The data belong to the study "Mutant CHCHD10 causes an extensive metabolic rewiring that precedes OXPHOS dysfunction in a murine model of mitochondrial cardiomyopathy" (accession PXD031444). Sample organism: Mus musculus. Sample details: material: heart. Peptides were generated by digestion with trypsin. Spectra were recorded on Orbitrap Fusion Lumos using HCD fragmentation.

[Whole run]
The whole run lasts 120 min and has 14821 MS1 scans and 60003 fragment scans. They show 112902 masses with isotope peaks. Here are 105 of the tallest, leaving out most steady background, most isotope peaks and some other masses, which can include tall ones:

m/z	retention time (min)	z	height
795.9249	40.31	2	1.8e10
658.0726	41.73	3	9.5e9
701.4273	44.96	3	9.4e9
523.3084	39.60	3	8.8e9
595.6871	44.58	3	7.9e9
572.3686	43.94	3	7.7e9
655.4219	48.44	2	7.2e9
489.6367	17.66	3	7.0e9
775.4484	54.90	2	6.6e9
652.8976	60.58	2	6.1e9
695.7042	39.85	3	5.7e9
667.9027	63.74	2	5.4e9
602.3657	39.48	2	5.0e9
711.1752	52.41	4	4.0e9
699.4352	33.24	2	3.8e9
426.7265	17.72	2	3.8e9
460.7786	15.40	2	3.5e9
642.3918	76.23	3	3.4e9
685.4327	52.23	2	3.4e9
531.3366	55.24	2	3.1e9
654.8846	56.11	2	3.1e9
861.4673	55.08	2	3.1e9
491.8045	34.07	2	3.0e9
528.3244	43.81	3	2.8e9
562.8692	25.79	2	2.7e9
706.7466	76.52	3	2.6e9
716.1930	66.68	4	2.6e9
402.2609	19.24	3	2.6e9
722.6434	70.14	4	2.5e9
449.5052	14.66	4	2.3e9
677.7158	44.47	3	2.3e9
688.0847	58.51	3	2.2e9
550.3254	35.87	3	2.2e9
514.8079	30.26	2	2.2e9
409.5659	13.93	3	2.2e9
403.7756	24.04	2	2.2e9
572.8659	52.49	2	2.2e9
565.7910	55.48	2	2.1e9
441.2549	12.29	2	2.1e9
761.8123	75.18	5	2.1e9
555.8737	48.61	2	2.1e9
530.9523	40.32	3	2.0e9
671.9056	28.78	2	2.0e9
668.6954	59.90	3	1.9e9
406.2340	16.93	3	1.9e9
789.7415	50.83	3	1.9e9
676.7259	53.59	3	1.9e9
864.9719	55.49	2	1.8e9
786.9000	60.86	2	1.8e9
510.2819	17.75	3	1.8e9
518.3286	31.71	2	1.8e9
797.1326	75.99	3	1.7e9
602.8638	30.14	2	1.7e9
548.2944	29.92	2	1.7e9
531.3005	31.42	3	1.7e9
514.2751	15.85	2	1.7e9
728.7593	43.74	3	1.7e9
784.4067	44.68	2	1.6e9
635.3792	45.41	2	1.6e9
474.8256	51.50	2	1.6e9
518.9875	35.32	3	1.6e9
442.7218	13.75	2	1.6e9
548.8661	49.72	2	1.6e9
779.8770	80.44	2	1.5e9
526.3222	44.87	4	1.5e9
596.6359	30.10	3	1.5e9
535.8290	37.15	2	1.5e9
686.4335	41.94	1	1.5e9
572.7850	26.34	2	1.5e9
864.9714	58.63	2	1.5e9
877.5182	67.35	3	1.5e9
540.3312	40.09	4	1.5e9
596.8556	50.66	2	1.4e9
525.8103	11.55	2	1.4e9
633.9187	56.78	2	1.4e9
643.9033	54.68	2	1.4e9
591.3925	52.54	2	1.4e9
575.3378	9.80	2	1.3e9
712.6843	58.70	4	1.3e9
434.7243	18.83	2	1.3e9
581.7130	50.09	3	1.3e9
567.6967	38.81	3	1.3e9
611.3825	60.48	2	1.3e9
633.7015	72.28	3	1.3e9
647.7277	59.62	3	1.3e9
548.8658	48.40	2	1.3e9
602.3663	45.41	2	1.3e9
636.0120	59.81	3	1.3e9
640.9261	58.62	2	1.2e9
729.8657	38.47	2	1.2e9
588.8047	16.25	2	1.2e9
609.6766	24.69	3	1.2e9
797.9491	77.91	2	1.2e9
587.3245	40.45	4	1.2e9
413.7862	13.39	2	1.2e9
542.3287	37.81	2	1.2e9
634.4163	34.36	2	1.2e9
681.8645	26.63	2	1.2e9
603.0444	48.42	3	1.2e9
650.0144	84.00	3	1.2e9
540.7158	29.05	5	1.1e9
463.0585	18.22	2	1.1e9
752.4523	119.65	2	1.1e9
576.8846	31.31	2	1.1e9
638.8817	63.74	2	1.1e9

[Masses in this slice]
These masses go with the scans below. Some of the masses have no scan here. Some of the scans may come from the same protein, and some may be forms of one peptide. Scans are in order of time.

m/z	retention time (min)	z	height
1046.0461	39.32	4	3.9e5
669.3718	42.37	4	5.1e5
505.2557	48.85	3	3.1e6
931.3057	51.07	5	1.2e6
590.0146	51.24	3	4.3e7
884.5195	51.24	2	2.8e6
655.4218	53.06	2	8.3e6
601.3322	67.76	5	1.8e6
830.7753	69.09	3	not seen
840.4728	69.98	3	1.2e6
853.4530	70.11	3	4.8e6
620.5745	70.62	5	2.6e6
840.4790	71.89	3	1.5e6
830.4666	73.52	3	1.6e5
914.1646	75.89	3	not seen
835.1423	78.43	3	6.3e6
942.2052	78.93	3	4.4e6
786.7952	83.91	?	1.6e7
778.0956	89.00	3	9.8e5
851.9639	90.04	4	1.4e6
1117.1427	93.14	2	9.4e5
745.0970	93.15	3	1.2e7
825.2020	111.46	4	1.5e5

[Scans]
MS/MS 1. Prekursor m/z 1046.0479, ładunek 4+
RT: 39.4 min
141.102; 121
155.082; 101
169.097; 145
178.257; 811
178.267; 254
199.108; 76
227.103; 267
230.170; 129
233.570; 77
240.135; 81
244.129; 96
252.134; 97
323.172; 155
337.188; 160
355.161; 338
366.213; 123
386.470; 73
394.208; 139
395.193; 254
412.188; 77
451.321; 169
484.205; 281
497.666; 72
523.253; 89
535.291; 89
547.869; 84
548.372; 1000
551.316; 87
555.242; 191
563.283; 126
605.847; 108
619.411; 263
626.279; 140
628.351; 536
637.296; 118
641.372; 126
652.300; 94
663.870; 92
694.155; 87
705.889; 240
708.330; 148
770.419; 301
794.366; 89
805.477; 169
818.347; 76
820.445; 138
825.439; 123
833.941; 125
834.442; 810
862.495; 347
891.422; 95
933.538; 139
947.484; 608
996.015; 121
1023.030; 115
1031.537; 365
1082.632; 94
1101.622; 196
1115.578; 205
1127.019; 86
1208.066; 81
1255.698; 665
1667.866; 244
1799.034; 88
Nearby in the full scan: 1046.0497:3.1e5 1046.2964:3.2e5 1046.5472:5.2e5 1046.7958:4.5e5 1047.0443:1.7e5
Matches:
1) [TMTpro]-EK[TMTpro]SEGAAEEQPEPAPAPEQEAAAPGPAAGGEAPK[TMTpro]	99%
Protein: Brain acid soluble protein 1 (Basp1, Q91XV3)
Explained peaks: int PA-CO = 141.102, int PG = 155.082, int PA = 169.097, int PE-CO = 199.108, int PE = 227.103, int APA = 240.135, int PGP = 252.134, int APGP = 323.172, int PAPA = 337.188, int EQP = 355.161, y4-NH3^2+ = 366.213, int PGPAA = 394.208, int PEPA = 395.193, y1 = 451.321, int EEQP = 484.205, int PAPEQ = 523.253, y2 = 548.372, y9^2+ = 551.316, int PEQEA = 555.242, int PEPAPA = 563.283, b6^2+ = 605.847, y3 = 619.411, int PEQEAA = 626.279, y11^2+ = 628.351, b7^2+ = 641.372, y12^2+ = 663.870, b8^2+ = 705.889, b9^2+ = 770.419, y5 = 805.477, b10-H2O^2+ = 825.439, b10^2+ = 834.442, y6 = 862.495, y7 = 933.538, b12^2+ = 947.484, b13^2+ = 996.015, b14-NH3^2+ = 1023.030, b14^2+ = 1031.537, b4 = 1082.632, y9 = 1101.622, b16^2+ = 1115.578, y11 = 1255.698, b10 = 1667.866

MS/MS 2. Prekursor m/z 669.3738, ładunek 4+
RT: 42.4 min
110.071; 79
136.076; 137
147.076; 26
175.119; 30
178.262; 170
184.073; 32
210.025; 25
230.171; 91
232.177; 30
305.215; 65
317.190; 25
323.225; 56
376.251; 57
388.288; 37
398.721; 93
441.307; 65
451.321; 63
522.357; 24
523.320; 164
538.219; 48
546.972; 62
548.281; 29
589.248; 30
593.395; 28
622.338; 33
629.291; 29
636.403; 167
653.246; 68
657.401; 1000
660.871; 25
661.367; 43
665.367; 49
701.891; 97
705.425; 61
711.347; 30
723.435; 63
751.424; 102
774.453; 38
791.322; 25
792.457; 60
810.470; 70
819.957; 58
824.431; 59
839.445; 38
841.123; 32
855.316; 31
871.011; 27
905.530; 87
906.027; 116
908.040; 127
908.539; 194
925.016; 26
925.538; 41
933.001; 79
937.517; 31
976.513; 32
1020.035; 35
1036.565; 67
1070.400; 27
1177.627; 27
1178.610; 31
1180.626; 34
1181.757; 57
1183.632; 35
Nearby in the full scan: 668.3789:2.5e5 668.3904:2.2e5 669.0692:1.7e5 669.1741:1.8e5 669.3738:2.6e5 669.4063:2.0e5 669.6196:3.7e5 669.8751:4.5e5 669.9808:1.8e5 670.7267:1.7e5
Matches:
1) [TMTpro]-AFLSSPEHVNRPINGN[Deamidated]GK[TMTpro]Q	50%
2) [TMTpro]-AFLSSPEHVNRPIN[Deamidated]GNGK[TMTpro]Q	35%
3) [TMTpro]-AFLSSPEHVN[Deamidated]RPINGNGK[TMTpro]Q	5%
These differ only in where the modification sits.
Protein: Glutathione S-transferase P 1 (Gstp1, P19157) (or a close relative)
Explained peaks under the best match: imm. H = 110.071, y1 = 147.076, whole tag = 305.215, b1 = 376.251, b2 = 523.320, y12^3+ = 546.972, y14^3+ = 622.338, b3 = 636.403, y10^2+ = 701.891, b4-H2O = 705.425, b4 = 723.435, y4 = 751.424, b5-H2O = 792.457, b5 = 810.470, y12^2+ = 819.957, b14-H2O^2+ = 925.016, y14^2+ = 933.001, y15^2+ = 976.513, b16^2+ = 1020.035, b7 = 1036.565

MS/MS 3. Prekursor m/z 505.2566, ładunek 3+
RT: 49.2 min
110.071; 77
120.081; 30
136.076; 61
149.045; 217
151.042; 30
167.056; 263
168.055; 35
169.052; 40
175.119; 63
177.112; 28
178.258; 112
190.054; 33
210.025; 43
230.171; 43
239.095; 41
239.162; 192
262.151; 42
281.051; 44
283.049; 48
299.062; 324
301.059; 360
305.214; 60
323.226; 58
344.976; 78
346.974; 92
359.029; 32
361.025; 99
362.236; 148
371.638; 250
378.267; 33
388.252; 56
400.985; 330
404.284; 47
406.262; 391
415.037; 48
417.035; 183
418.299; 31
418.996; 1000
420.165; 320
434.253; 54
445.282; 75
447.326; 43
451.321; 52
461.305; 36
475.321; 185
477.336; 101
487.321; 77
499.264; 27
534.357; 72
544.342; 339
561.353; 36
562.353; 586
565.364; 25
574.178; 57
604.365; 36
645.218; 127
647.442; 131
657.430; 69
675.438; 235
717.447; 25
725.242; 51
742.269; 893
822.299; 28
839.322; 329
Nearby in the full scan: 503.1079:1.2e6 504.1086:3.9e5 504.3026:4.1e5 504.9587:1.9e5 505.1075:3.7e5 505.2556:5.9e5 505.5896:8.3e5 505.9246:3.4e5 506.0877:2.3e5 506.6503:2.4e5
Matches: unidentified

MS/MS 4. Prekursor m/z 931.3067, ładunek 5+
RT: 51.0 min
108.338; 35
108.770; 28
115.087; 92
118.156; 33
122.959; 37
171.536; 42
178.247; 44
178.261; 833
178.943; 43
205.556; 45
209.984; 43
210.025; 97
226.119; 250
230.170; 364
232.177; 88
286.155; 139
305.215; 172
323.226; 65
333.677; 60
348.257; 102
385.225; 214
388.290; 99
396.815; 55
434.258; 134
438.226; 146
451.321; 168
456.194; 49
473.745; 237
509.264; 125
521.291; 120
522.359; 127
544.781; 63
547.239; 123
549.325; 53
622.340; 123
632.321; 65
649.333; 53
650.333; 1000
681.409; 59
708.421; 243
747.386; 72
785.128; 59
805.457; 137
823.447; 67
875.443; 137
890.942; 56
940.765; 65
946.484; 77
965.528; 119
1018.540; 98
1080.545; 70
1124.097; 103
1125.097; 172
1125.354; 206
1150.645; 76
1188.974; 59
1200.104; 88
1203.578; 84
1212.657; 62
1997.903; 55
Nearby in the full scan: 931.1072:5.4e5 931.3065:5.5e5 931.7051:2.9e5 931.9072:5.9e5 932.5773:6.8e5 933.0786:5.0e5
Matches:
1) [TMTpro]-ESEPQAAADATEVK[TMTpro]ESTEEK[TMTpro]PK[TMTpro]DAADGEAK[TMTpro]	99%
Protein: Brain acid soluble protein 1 (Basp1, Q91XV3)
Explained peaks: int PQ = 226.119, whole tag = 305.215, b1 = 434.258, y1 = 451.321, b2 = 521.291, y2 = 522.359, a3 = 622.340, b3-H2O = 632.321, b3 = 650.333, y11^3+ = 681.409, y4 = 708.421, b4 = 747.386, y10^2+ = 805.457, y5 = 823.447, b5 = 875.443, b6 = 946.484, y7 = 965.528, b14^2+ = 1018.540, y8 = 1080.545, y13^2+ = 1150.645, y22^3+ = 1188.974, b9 = 1203.578, y23^3+ = 1212.657

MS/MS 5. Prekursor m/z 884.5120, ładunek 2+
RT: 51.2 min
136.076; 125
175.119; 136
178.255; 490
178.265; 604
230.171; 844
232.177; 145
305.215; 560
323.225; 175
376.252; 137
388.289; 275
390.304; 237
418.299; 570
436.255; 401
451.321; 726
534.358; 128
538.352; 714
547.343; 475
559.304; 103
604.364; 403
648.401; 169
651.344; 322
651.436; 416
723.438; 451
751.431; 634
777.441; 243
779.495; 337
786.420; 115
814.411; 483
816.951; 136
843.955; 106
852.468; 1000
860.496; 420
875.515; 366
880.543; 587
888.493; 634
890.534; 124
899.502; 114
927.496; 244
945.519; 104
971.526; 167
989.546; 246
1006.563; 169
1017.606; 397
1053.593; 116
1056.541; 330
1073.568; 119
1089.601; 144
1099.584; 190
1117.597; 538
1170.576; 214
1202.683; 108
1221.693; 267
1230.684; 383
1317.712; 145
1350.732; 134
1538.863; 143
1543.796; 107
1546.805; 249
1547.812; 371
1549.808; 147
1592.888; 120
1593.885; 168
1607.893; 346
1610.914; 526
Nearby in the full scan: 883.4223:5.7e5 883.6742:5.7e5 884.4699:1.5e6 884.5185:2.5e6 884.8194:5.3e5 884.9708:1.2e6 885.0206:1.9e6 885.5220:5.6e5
Matches:
1) [TMTpro]-LEGFHTQISK[TMTpro]	90%
Protein: Proteasome activator complex subunit 1 (Psme1, P97371)
Explained peaks: whole tag = 305.215, a1 = 390.304, b1 = 418.299, y1 = 451.321, y2 = 538.352, b2 = 547.343, b7^2+ = 559.304, b3 = 604.364, y3 = 651.436, a4 = 723.438, b4 = 751.431, y4 = 779.495, a5 = 860.496, p-H2O^2+ = 875.515, y5 = 880.543, b5 = 888.493, b6-H2O = 971.526, b6 = 989.546, y6 = 1017.606, a7 = 1089.601, b7-H2O = 1099.584, b7 = 1117.597, a8 = 1202.683, y8 = 1221.693, b8 = 1230.684, b9 = 1317.712, y9 = 1350.732

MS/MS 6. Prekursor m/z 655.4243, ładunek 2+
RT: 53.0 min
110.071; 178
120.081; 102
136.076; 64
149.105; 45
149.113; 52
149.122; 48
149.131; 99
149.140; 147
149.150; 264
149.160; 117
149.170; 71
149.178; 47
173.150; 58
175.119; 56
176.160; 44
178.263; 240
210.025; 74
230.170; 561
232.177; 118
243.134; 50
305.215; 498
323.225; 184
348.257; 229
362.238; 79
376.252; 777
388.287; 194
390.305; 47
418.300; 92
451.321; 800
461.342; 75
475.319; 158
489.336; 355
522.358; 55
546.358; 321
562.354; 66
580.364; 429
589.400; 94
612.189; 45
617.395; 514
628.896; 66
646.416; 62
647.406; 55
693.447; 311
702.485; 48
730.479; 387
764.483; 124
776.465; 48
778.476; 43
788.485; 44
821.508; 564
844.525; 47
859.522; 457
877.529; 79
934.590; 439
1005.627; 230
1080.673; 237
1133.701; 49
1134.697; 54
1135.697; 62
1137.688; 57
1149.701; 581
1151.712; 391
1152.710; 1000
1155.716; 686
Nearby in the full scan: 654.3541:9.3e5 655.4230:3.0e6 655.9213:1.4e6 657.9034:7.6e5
Matches:
1) [TMTpro]-ALGALEK[TMTpro]	99%
Protein: Leucine-rich repeat flightless-interacting protein 2 (Lrrfip2, A0A668KLE1)
Explained peaks: int LE = 243.134, whole tag = 305.215, a1 = 348.257, b1 = 376.252, y1 = 451.321, a2 = 461.342, b2 = 489.336, b3 = 546.358, y2-H2O = 562.354, y2 = 580.364, a4 = 589.400, b4 = 617.395, p-H2O^2+ = 646.416, y3 = 693.447, a5 = 702.485, b5 = 730.479, y4 = 764.483, y5 = 821.508, b6 = 859.522, y6 = 934.590

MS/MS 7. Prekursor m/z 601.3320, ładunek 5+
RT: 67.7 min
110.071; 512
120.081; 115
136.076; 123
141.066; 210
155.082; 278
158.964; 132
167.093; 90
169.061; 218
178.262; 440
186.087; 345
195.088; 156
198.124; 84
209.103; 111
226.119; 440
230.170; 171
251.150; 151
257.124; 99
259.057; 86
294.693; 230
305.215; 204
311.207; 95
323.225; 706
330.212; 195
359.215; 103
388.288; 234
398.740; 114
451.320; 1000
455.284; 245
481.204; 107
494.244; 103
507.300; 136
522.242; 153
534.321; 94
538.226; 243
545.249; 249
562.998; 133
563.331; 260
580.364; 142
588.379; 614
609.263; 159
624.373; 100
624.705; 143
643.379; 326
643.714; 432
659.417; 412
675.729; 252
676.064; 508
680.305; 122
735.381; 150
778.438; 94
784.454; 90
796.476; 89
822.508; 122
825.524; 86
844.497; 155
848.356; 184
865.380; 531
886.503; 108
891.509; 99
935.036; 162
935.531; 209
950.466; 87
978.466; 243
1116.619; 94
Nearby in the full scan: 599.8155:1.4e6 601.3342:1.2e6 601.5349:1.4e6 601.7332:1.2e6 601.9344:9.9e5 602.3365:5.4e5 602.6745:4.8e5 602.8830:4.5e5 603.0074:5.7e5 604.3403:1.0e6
Matches: none found

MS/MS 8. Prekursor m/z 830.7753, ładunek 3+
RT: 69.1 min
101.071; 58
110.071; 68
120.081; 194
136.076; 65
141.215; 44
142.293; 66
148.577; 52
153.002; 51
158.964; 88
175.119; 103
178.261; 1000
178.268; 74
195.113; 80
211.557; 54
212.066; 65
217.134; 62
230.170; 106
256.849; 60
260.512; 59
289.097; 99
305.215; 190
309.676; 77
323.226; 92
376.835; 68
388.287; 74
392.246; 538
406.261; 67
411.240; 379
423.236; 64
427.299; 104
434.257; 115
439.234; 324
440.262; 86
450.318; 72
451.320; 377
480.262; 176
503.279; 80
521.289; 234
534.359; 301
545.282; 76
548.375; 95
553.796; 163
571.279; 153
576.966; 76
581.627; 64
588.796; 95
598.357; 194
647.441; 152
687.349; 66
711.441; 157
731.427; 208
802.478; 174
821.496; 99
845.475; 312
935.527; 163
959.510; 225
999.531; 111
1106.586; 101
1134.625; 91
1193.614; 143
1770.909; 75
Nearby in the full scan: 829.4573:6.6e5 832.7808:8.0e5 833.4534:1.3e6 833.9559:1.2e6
Matches:
1) [TMTpro]-ESPLNNFSVAQC[Carbamidomethyl]QLM[Oxidation]K[TMTpro]	99%
Protein: RAC-alpha serine/threonine-protein kinase (Akt1, P31750)
Explained peaks: imm. Q = 101.071, imm. F = 120.081, whole tag = 305.215, a1 = 406.261, b1 = 434.257, int PLNN = 439.234, y1 = 451.320, b2-H2O = 503.279, b2 = 521.289, y2-CH4SO = 534.359, y2 = 598.357, y3-CH4SO = 647.441, y3 = 711.441, b4 = 731.427, b5 = 845.475, y5-CH4SO = 935.527, b6 = 959.510, y5 = 999.531, b7 = 1106.586, y7-CH4SO = 1134.625, b8 = 1193.614

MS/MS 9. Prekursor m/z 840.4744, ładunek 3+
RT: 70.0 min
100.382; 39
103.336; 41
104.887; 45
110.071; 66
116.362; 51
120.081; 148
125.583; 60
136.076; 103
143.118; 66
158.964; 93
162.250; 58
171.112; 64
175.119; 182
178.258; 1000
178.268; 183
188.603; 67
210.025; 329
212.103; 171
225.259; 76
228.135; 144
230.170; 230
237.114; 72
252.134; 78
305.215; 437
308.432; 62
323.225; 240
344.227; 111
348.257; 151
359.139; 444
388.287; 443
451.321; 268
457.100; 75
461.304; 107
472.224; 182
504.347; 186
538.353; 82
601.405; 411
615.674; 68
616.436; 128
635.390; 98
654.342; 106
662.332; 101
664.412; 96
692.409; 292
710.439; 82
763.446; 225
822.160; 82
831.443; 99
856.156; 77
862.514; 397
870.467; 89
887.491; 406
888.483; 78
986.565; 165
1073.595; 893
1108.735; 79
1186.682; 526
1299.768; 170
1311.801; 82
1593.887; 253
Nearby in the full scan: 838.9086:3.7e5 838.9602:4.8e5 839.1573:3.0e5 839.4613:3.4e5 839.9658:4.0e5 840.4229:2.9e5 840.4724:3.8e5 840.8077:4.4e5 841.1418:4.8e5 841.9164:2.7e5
Matches:
1) VAGMAK[TMTpro]PNM[Oxidation]IISVNGDLVTIR	95%
2) VAGMAK[TMTpro]P[Oxidation]NMIISVNGDLVTIR	5%
These differ only in where the modification sits.
Protein: Fatty acid-binding protein, adipocyte (Fabp4, P04117)
Explained peaks under the best match: a2 = 143.118, b2 = 171.112, y1 = 175.119, b3 = 228.135, whole tag = 305.215, int PNM[Oxidation] = 359.139, int PNM[Oxidation]I = 472.224, y5 = 601.405, int MAK[TMTpro] = 635.390, int GMAK[TMTpro] = 692.409, b6 = 862.514, y8-NH3 = 870.467, y8 = 887.491, y9 = 986.565, y11 = 1186.682, y12 = 1299.768

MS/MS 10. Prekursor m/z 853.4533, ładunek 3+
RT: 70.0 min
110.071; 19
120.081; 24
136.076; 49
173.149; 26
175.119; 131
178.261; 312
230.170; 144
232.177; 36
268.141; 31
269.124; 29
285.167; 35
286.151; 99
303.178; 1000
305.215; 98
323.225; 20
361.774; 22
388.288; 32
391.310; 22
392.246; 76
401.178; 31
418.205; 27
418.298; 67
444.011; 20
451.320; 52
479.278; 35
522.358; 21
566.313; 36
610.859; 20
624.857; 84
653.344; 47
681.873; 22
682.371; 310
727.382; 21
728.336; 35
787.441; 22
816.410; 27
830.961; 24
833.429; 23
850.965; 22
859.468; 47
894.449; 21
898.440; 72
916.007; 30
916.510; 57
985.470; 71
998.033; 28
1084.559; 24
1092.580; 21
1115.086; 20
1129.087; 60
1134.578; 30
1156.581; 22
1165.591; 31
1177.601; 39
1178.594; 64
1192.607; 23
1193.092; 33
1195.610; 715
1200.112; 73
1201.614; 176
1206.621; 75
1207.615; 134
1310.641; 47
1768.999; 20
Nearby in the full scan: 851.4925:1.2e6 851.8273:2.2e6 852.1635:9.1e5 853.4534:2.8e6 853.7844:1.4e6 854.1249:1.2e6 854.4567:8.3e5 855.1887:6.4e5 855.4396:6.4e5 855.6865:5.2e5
Matches:
1) [TMTpro]-SSSSYK[TMTpro]DPLSGLYFDQR	99%
Protein: Leucine-rich repeat flightless-interacting protein 2 (Lrrfip2, A0A668KLE1)
Explained peaks: imm. F = 120.081, imm. Y = 136.076, y1 = 175.119, y2-H2O = 285.167, y2-NH3 = 286.151, y2 = 303.178, whole tag = 305.215, b1 = 392.246, y3-NH3 = 401.178, y3 = 418.205, b2 = 479.278, b3 = 566.313, b6^2+ = 624.857, b4 = 653.344, b7^2+ = 682.371, y5 = 728.336, b9^2+ = 787.441, b5 = 816.410, b10^2+ = 830.961, b11^2+ = 859.468, y7 = 898.440, b12^2+ = 916.007, b12^2+ M+1 = 916.510, y8 = 985.470, y10-H2O = 1177.601, y10-NH3 = 1178.594, b16^2+ = 1192.607, y10 = 1195.610, y11 = 1310.641

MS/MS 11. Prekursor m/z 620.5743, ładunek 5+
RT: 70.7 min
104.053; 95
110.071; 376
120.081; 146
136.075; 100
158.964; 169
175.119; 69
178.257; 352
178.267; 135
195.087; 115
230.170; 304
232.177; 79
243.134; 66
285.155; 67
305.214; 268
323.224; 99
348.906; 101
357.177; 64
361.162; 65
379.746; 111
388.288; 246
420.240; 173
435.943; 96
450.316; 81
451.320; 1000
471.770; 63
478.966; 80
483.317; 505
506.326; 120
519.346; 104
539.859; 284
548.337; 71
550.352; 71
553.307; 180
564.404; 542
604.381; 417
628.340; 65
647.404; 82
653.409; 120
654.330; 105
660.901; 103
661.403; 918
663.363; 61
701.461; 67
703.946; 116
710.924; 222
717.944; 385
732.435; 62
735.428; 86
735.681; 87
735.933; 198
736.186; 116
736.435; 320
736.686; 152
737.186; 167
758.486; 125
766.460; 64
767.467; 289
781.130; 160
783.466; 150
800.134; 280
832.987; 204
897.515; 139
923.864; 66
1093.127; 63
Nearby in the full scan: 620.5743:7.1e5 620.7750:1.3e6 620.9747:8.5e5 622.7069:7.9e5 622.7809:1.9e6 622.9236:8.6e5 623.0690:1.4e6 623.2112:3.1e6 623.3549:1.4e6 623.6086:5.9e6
Matches:
1) [TMTpro]-DLK[TMTpro]LENLMLDK[TMTpro]DGHIK[TMTpro]	95%
2) [TMTpro]-DIK[TMTpro]LENLMLDK[TMTpro]DGHIK[TMTpro]	5%
I/L variants: identical fragment masses.
Protein: RAC-alpha serine/threonine-protein kinase (Akt1, P31750) (or a close relative)
Explained peaks under the best match: imm. M = 104.053, imm. H = 110.071, int GH = 195.087, int LE = 243.134, whole tag = 305.214, int LEN = 357.177, y4^2+ = 379.746, b1 = 420.240, y6^3+ = 435.943, y1 = 451.320, b3^2+ = 483.317, b4^2+ = 539.859, int DK[TMTpro] = 548.337, y2 = 564.404, b5^2+ = 604.381, y6^2+ = 653.409, b6^2+ = 661.403, int DK[TMTpro]D = 663.363, y3 = 701.461, y7^2+ = 710.924, b7^2+ = 717.944, y4 = 758.486, y8^2+ = 767.467, b12^3+ = 781.130, b8^2+ = 783.466, b13^3+ = 800.134, y9^2+ = 832.987, b10^2+ = 897.515

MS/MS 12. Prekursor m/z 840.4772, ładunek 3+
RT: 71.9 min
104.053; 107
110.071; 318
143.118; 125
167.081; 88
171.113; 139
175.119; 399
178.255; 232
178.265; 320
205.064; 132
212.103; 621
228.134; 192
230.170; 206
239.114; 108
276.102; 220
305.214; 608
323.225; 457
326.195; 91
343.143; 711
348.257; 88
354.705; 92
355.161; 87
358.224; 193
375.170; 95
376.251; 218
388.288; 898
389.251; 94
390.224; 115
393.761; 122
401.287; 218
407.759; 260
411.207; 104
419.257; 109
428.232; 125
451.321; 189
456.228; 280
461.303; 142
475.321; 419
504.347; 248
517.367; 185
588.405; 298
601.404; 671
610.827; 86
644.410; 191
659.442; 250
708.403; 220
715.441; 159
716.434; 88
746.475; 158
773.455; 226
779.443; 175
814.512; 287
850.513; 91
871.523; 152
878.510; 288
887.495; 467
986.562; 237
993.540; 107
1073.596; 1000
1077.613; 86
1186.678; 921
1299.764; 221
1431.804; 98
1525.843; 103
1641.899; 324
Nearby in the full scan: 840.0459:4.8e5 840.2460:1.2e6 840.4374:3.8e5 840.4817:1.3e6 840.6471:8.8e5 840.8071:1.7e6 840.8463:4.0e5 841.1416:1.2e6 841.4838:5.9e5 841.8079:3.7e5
The same precursor as scan 9, but 2 min later. A modification may sit on another residue here, which would move the fragments between the two sites. The peaks in common include scan 9's b2, b3, y1, y5, y8, y9, y11 and y12.
Matches:
1) VAGM[Oxidation]AK[TMTpro]PNMIISVNGDLVTIR	99%
Protein: Fatty acid-binding protein, adipocyte (Fabp4, P04117)
Explained peaks: imm. M = 104.053, a2 = 143.118, b2 = 171.113, y1 = 175.119, b3 = 228.134, int AGM[Oxidation] = 276.102, whole tag = 305.214, int PNM = 343.143, b4 = 375.170, y3 = 389.251, int PNMI = 456.228, y5 = 601.404, b9^2+ = 610.827, int K[TMTpro]PN = 644.410, int GM[Oxidation]AK[TMTpro] = 708.403, int AK[TMTpro]PN = 715.441, y6 = 716.434, y7 = 773.455, b6-CH4SO = 814.512, a6 = 850.513, b6 = 878.510, y8 = 887.495, y9 = 986.562, y10 = 1073.596, y11 = 1186.678, y12 = 1299.764, y15 = 1641.899

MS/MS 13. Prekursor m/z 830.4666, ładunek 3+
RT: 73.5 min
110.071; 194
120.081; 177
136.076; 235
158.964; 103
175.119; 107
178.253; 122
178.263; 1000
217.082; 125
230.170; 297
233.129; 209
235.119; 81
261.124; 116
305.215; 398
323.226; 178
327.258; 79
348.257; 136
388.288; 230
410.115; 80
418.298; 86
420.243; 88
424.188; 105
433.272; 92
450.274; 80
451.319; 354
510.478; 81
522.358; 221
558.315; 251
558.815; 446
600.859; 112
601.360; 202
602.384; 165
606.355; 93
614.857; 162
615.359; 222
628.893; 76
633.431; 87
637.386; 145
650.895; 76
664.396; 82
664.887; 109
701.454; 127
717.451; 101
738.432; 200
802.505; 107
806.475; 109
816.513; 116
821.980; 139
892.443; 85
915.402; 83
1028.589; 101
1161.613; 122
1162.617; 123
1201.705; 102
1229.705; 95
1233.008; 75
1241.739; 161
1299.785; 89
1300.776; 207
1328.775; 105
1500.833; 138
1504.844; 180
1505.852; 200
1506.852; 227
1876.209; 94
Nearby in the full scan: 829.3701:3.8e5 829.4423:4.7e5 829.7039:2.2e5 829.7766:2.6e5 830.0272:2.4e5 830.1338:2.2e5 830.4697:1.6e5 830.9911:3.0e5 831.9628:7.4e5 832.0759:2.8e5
Matches:
1) [TMTpro]-RMLPPESLVPYYTDAK[TMTpro] as its M+1 isotope	99%
Protein: Large ribosomal subunit protein uL15m (Mrpl15, Q9CPR5)
Explained peaks: imm. Y = 136.076, whole tag = 305.215, int PYY = 424.188, b5^2+ = 450.274, y1 = 451.319, y2 = 522.358, b7^2+ = 558.315, b7^2+ M+1 = 558.815, b8^2+ = 614.857, b8^2+ M+1 = 615.359, y3 = 637.386, b9^2+ = 664.396, y4 = 738.432, b6 = 1028.589, y7 = 1161.613, y7 M+1 = 1162.617

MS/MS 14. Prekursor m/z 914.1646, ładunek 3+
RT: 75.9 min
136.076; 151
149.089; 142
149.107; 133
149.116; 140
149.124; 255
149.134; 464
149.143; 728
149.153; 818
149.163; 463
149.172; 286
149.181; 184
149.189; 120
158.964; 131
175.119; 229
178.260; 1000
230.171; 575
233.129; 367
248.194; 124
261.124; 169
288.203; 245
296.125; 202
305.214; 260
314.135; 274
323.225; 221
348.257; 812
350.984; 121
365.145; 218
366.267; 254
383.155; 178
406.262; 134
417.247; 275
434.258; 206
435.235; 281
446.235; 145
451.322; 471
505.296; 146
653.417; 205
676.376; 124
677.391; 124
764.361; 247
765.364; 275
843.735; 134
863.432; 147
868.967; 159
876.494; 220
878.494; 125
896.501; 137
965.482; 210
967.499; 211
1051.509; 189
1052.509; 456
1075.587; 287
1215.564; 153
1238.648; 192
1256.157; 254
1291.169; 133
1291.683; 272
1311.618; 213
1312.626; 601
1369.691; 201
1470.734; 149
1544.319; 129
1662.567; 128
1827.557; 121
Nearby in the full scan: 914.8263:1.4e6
Matches:
1) [TMTpro]-EQK[TMTpro]FETMYAQSLQIPYR	99%
Protein: ATP-dependent translocase ABCB1 (Abcb1a, P21447)
Explained peaks: imm. Y = 136.076, y1 = 175.119, whole tag = 305.214, a1 = 406.262, b1 = 434.258, y3 = 435.235, y5 = 676.376, b6-H2O^2+ = 677.391, b9^2+ = 868.967, y7 = 876.494, b11-H2O^2+ = 967.499, y9 = 1075.587, y10 = 1238.648, y11 = 1369.691, y12 = 1470.734

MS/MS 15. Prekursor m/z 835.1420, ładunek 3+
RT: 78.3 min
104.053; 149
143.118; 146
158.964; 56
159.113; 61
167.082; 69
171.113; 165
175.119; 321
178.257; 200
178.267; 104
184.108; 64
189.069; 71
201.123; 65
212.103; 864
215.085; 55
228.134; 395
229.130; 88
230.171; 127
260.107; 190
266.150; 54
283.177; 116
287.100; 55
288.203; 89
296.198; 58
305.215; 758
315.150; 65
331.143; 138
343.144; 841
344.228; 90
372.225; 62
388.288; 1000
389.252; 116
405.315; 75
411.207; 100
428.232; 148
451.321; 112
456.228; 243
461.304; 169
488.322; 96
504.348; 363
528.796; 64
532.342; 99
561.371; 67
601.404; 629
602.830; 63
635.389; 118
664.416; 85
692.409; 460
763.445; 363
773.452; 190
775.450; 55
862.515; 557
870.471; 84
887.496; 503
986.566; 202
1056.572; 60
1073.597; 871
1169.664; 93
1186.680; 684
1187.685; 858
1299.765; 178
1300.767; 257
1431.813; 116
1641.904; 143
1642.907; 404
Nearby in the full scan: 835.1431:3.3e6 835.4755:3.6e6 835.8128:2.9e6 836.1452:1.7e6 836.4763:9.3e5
Compared with scan 9, the neutral mass is about 16.00 Da lighter. The peaks in common include scan 9's b3, b6, y1, y5, y8, y9, y11 and y12.
Matches:
1) VAGMAK[TMTpro]PNMIISVNGDLVTIR	99%
Protein: Fatty acid-binding protein, adipocyte (Fabp4, P04117)
Explained peaks: imm. M = 104.053, a2 = 143.118, b2 = 171.113, y1 = 175.119, b3 = 228.134, int AGM = 260.107, int NGD = 287.100, y2 = 288.203, whole tag = 305.215, int AGMA = 331.143, int PNM = 343.144, y3-NH3 = 372.225, y3 = 389.252, int PNMI = 456.228, y4 = 488.322, b8-NH3^2+ = 528.796, y5 = 601.404, b9^2+ = 602.830, int MAK[TMTpro] = 635.389, int GMAK[TMTpro] = 692.409, y7 = 773.452, int K[TMTpro]PNM = 775.450, b6 = 862.515, y8-NH3 = 870.471, y8 = 887.496, y9 = 986.566, y11-NH3 = 1169.664, y11 = 1186.680, y11 M+1 = 1187.685, y12 = 1299.765, y12 M+1 = 1300.767, y15 = 1641.904

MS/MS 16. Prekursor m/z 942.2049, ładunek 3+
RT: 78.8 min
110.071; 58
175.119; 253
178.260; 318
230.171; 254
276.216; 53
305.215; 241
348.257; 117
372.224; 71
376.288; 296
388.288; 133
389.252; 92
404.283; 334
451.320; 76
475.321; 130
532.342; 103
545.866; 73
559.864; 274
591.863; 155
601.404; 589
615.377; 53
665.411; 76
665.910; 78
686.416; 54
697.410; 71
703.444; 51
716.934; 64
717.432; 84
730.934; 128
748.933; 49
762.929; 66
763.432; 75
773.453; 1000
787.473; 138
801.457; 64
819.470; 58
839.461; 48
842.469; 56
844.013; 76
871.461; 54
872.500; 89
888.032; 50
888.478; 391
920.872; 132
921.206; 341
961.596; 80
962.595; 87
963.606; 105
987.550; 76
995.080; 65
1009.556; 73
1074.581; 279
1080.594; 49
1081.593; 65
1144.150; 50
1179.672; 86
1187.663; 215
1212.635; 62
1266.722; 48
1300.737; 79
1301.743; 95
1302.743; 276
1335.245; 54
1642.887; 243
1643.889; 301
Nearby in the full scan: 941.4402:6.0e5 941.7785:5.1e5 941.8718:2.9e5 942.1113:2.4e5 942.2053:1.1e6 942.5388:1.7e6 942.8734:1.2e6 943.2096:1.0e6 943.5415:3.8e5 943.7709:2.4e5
Against scan 12, this peptide measures about 305.18 Da heavier. Shared peaks include scan 12's y1, y3, y5 and y7.
Matches:
1) [TMTpro]-VAGM[Oxidation]AK[TMTpro]PNMIISVN[Deamidated]GDLVTIR	99%
Protein: Fatty acid-binding protein, adipocyte (Fabp4, P04117)
Explained peaks: y1 = 175.119, whole tag = 305.215, y3-NH3 = 372.224, a1 = 376.288, y3 = 389.252, b1 = 404.283, b2 = 475.321, b3 = 532.342, b6^2+ = 591.863, y5 = 601.404, b4-CH4SO = 615.377, b5-CH4SO = 686.416, b8^2+ = 697.410, b9^2+ = 762.929, b9^2+ M+1 = 763.432, y7 = 773.453, b10^2+ = 819.470, y8-NH3 = 871.461, y8 = 888.478, p-CH4SO^3+ = 920.872, p-CH4SO^3+ M+1 = 921.206, y9 = 987.550, y10 = 1074.581, y11 = 1187.663, y12 = 1300.737, y12 M+1 = 1301.743, y15 = 1642.887, y15 M+1 = 1643.889

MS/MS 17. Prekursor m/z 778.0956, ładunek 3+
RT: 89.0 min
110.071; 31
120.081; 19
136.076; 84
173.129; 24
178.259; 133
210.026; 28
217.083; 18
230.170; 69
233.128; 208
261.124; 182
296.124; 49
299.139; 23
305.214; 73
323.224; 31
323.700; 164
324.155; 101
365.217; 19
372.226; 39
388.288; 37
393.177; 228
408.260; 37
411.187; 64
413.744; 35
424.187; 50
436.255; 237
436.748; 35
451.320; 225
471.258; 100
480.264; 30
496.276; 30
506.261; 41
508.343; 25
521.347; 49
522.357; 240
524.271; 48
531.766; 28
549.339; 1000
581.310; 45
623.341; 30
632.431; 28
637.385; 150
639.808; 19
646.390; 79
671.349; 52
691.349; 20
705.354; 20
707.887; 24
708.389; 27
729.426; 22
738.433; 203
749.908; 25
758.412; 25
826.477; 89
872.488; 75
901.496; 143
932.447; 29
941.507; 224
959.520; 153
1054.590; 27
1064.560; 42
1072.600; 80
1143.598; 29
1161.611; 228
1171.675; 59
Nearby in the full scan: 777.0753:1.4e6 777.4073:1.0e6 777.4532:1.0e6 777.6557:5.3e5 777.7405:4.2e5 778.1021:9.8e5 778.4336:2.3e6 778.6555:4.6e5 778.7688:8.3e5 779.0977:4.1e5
Matches:
1) [TMTpro]-MLPPESLVPYYTDAK[TMTpro]	99%
Protein: Large ribosomal subunit protein uL15m (Mrpl15, Q9CPR5)
Explained peaks: imm. Y = 136.076, int ES = 217.083, int PY-CO = 233.128, int PY = 261.124, whole tag = 305.214, int PPE = 324.155, a1 = 408.260, int PPES = 411.187, int PYY = 424.187, b1 = 436.255, y1 = 451.320, a2 = 521.347, y2 = 522.357, y6-NH3^2+ = 524.271, b2 = 549.339, y7^2+ = 581.310, int PPESLV = 623.341, y3 = 637.385, b3 = 646.390, y4 = 738.433, b5 = 872.488, y5 = 901.496, b6-H2O = 941.507, b6 = 959.520, b7-H2O = 1054.590, y6 = 1064.560, b7 = 1072.600, y7-H2O = 1143.598, y7 = 1161.611, b8 = 1171.675

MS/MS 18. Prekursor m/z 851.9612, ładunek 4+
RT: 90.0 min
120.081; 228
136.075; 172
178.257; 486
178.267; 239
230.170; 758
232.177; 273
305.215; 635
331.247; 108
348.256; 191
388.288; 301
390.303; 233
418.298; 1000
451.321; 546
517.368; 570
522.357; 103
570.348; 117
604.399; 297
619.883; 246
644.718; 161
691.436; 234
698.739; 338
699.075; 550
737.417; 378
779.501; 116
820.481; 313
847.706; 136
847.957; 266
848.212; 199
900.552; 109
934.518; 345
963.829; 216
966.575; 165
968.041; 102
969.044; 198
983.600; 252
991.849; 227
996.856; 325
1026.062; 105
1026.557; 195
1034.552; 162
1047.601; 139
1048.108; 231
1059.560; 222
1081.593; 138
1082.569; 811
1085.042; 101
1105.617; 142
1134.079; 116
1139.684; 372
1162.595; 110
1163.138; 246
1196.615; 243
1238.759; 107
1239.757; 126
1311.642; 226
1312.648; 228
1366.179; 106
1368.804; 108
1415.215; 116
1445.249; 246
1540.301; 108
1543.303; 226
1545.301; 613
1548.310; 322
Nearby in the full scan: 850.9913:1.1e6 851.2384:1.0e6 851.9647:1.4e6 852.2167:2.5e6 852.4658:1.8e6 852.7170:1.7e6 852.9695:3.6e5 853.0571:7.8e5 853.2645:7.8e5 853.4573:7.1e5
Matches:
1) [TMTpro]-LVSSENFDDYMK[TMTpro]EVGVGFATRK[TMTpro]	90%
Protein: Fatty acid-binding protein, adipocyte (Fabp4, P04117)
Explained peaks: imm. F = 120.081, imm. Y = 136.075, whole tag = 305.215, a1 = 390.303, b1 = 418.298, y1 = 451.321, b2 = 517.368, y8^2+ = 570.348, b3 = 604.399, y9^2+ = 619.883, b4 = 691.436, y13^3+ = 698.739, y13^3+ M+1 = 699.075, y4 = 779.501, b5 = 820.481, p-NH3^4+ = 847.706, p-NH3^4+ M+1 = 847.957, p-NH3^4+ M+2 = 848.212, y11^2+ = 900.552, b6 = 934.518, y6-NH3 = 966.575, y6 = 983.600, y13^2+ = 1047.601, y13^2+ M+1 = 1048.108, b7 = 1081.593, y8 = 1139.684, b8 = 1196.615, y9 = 1238.759, y9 M+1 = 1239.757, b9 = 1311.642, b9 M+1 = 1312.648

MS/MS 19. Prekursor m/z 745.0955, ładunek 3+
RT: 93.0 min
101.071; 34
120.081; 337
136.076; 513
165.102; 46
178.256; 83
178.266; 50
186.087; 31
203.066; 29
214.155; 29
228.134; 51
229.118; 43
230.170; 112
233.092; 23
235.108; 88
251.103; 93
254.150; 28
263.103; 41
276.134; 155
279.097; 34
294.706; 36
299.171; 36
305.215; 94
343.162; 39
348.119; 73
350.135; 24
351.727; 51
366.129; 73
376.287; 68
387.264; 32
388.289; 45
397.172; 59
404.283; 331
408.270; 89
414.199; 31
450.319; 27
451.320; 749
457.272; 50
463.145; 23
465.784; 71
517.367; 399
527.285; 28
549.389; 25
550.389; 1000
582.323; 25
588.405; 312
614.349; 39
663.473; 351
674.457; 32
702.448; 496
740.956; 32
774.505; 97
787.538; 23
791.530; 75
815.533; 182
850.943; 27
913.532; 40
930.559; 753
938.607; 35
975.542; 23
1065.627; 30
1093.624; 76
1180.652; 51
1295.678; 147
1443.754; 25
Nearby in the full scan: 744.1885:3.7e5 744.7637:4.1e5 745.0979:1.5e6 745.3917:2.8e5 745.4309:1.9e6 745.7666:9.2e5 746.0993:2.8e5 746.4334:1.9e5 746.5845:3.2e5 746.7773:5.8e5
Matches:
1) [TMTpro]-VIANLDYSDFQIVK[TMTpro]	99%
Protein: Acylphosphatase-1 (Acyp1, P56376)
Explained peaks: imm. Q = 101.071, imm. F = 120.081, imm. Y = 136.076, int AN = 186.087, int SD = 203.066, int NL = 228.134, int LD = 229.118, int YS-H2O = 233.092, int DF-CO = 235.108, int YS = 251.103, int DF = 263.103, int FQ = 276.134, int DY = 279.097, int IAN = 299.171, whole tag = 305.215, int NLD = 343.162, int DYS-H2O = 348.119, int SDF = 350.135, int DYS = 366.129, a1 = 376.287, b1 = 404.283, int ANLD = 414.199, y1 = 451.320, b2 = 517.367, y2 = 550.389, b3 = 588.405, y3 = 663.473, a4 = 674.457, b4 = 702.448, y4-NH3 = 774.505, a5 = 787.538, y4 = 791.530, b5 = 815.533, b6-NH3 = 913.532, b6 = 930.559, y5 = 938.607, a7 = 1065.627, b7 = 1093.624, b8 = 1180.652, b9 = 1295.678

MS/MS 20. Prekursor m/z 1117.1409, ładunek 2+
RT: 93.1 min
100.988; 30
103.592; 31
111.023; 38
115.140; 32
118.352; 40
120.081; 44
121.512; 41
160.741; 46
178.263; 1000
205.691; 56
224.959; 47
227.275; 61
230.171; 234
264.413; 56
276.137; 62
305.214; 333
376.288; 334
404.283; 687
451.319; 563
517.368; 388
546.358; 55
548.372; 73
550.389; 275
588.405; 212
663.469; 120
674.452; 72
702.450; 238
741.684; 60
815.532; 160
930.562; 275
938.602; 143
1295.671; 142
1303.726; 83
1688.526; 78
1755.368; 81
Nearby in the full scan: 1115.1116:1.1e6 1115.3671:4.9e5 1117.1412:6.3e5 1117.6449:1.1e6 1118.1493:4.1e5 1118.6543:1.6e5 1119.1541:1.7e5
Same neutral mass as scan 19, at another charge and at about the same time. The peaks in common include scan 19's b4, b5, b6, b9, y1, y2, y3 and y5.
Matches:
1) [TMTpro]-VIANLDYSDFQIVK[TMTpro]	99%
Protein: Acylphosphatase-1 (Acyp1, P56376)
Explained peaks: imm. F = 120.081, int FQ = 276.137, whole tag = 305.214, a1 = 376.288, b1 = 404.283, y1 = 451.319, b2 = 517.368, y2 = 550.389, b3 = 588.405, y3 = 663.469, a4 = 674.452, b4 = 702.450, b5 = 815.532, b6 = 930.562, y5 = 938.602, b9 = 1295.671, y8 = 1303.726

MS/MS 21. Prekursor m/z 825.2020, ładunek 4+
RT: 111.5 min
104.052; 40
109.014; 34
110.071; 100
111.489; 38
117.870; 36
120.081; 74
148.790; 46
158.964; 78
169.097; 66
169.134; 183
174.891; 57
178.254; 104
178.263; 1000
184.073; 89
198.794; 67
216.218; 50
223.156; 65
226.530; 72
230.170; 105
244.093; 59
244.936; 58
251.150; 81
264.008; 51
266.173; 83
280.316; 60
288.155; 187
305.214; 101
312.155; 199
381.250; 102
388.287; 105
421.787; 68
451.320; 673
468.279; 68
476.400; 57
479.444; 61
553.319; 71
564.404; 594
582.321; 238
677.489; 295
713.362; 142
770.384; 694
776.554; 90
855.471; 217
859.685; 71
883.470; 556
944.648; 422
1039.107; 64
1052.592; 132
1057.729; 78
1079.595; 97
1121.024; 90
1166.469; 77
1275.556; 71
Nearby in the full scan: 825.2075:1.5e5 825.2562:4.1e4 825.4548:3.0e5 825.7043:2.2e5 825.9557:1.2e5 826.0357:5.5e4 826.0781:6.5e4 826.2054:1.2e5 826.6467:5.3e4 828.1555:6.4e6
Matches:
1) [TMTpro]-YNMGLPVDFDQYNELHLPAVILK[TMTpro]	99%
Protein: Rho GTPase-activating protein 1 (Arhgap1, Q5FWK3)
Explained peaks: imm. M = 104.052, imm. H = 110.071, imm. F = 120.081, int PA = 169.097, int LH-CO = 223.156, int DQ = 244.093, int LH = 251.150, whole tag = 305.214, int PVD = 312.155, int LPAV = 381.250, y1 = 451.320, b1 = 468.279, y2 = 564.404, b2 = 582.321, y3 = 677.489, b3 = 713.362, b4 = 770.384, y4 = 776.554, a5 = 855.471, b5 = 883.470, y6 = 944.648, y15^2+ = 1052.592, y7 = 1057.729, b7 = 1079.595, b16^2+ = 1121.024

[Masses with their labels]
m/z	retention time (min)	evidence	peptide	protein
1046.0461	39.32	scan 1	[TMTpro]-EK[TMTpro]SEGAAEEQPEPAPAPEQEAAAPGPAAGGEAPK[TMTpro]	Basp1
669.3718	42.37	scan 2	[TMTpro]-AFLSSPEHVNRPINGN[Deamidated]GK[TMTpro]Q (site uncertain)	Gstp1 (or a close relative)
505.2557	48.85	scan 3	unassigned	-
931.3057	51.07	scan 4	[TMTpro]-ESEPQAAADATEVK[TMTpro]ESTEEK[TMTpro]PK[TMTpro]DAADGEAK[TMTpro]	Basp1
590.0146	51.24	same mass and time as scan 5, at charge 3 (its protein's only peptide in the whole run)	[TMTpro]-LEGFHTQISK[TMTpro]	Psme1 (rests on one peptide)
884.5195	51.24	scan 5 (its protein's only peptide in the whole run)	[TMTpro]-LEGFHTQISK[TMTpro]	Psme1 (rests on one peptide)
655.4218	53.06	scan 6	[TMTpro]-ALGALEK[TMTpro]	Lrrfip2
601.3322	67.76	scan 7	unassigned	-
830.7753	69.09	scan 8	[TMTpro]-ESPLNNFSVAQC[Carbamidomethyl]QLM[Oxidation]K[TMTpro]	Akt1
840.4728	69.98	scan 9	VAGMAK[TMTpro]PNM[Oxidation]IISVNGDLVTIR (site uncertain)	Fabp4
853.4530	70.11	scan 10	[TMTpro]-SSSSYK[TMTpro]DPLSGLYFDQR	Lrrfip2
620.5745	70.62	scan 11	[TMTpro]-DLK[TMTpro]LENLMLDK[TMTpro]DGHIK[TMTpro]	Akt1 (or a close relative)
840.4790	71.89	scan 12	VAGM[Oxidation]AK[TMTpro]PNMIISVNGDLVTIR	Fabp4
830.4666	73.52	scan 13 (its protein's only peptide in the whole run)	[TMTpro]-RMLPPESLVPYYTDAK[TMTpro] as its M+1 isotope	Mrpl15 (rests on one peptide)
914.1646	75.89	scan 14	[TMTpro]-EQK[TMTpro]FETMYAQSLQIPYR	Abcb1a
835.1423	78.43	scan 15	VAGMAK[TMTpro]PNMIISVNGDLVTIR	Fabp4
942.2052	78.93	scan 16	[TMTpro]-VAGM[Oxidation]AK[TMTpro]PNMIISVN[Deamidated]GDLVTIR	Fabp4
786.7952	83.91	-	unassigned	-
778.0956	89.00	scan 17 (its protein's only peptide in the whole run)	[TMTpro]-MLPPESLVPYYTDAK[TMTpro]	Mrpl15 (rests on one peptide)
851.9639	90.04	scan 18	[TMTpro]-LVSSENFDDYMK[TMTpro]EVGVGFATRK[TMTpro]	Fabp4
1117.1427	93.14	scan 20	[TMTpro]-VIANLDYSDFQIVK[TMTpro]	Acyp1
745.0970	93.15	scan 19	[TMTpro]-VIANLDYSDFQIVK[TMTpro]	Acyp1
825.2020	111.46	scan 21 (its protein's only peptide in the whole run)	[TMTpro]-YNMGLPVDFDQYNELHLPAVILK[TMTpro]	Arhgap1 (rests on one peptide)

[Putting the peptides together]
- Scans 1 and 4: 2 peptides of Brain acid soluble protein 1 (Basp1, Q91XV3). These scans cover residues 39-68 and 90-123 of its 226 residues.
- Scans 6 and 10: 2 peptides of Leucine-rich repeat flightless-interacting protein 2 (Lrrfip2, A0A668KLE1). These scans cover residues 139-155 and 487-493 of its 722 residues.
- Scans 8 and 11: 2 peptides of RAC-alpha serine/threonine-protein kinase (Akt1, P31750). These scans cover residues 49-64 and 274-289 of its 480 residues. 1 of the peptides could also come from a close relative.
- Scans 9, 12, 15, 16 and 18: 2 peptides of Fatty acid-binding protein, adipocyte (Fabp4, P04117). These scans cover residues 11-53 of its 132 residues.
- Scans 13 and 17: 2 peptides of Large ribosomal subunit protein uL15m (Mrpl15, Q9CPR5). These scans cover residues 202-217 of its 295 residues.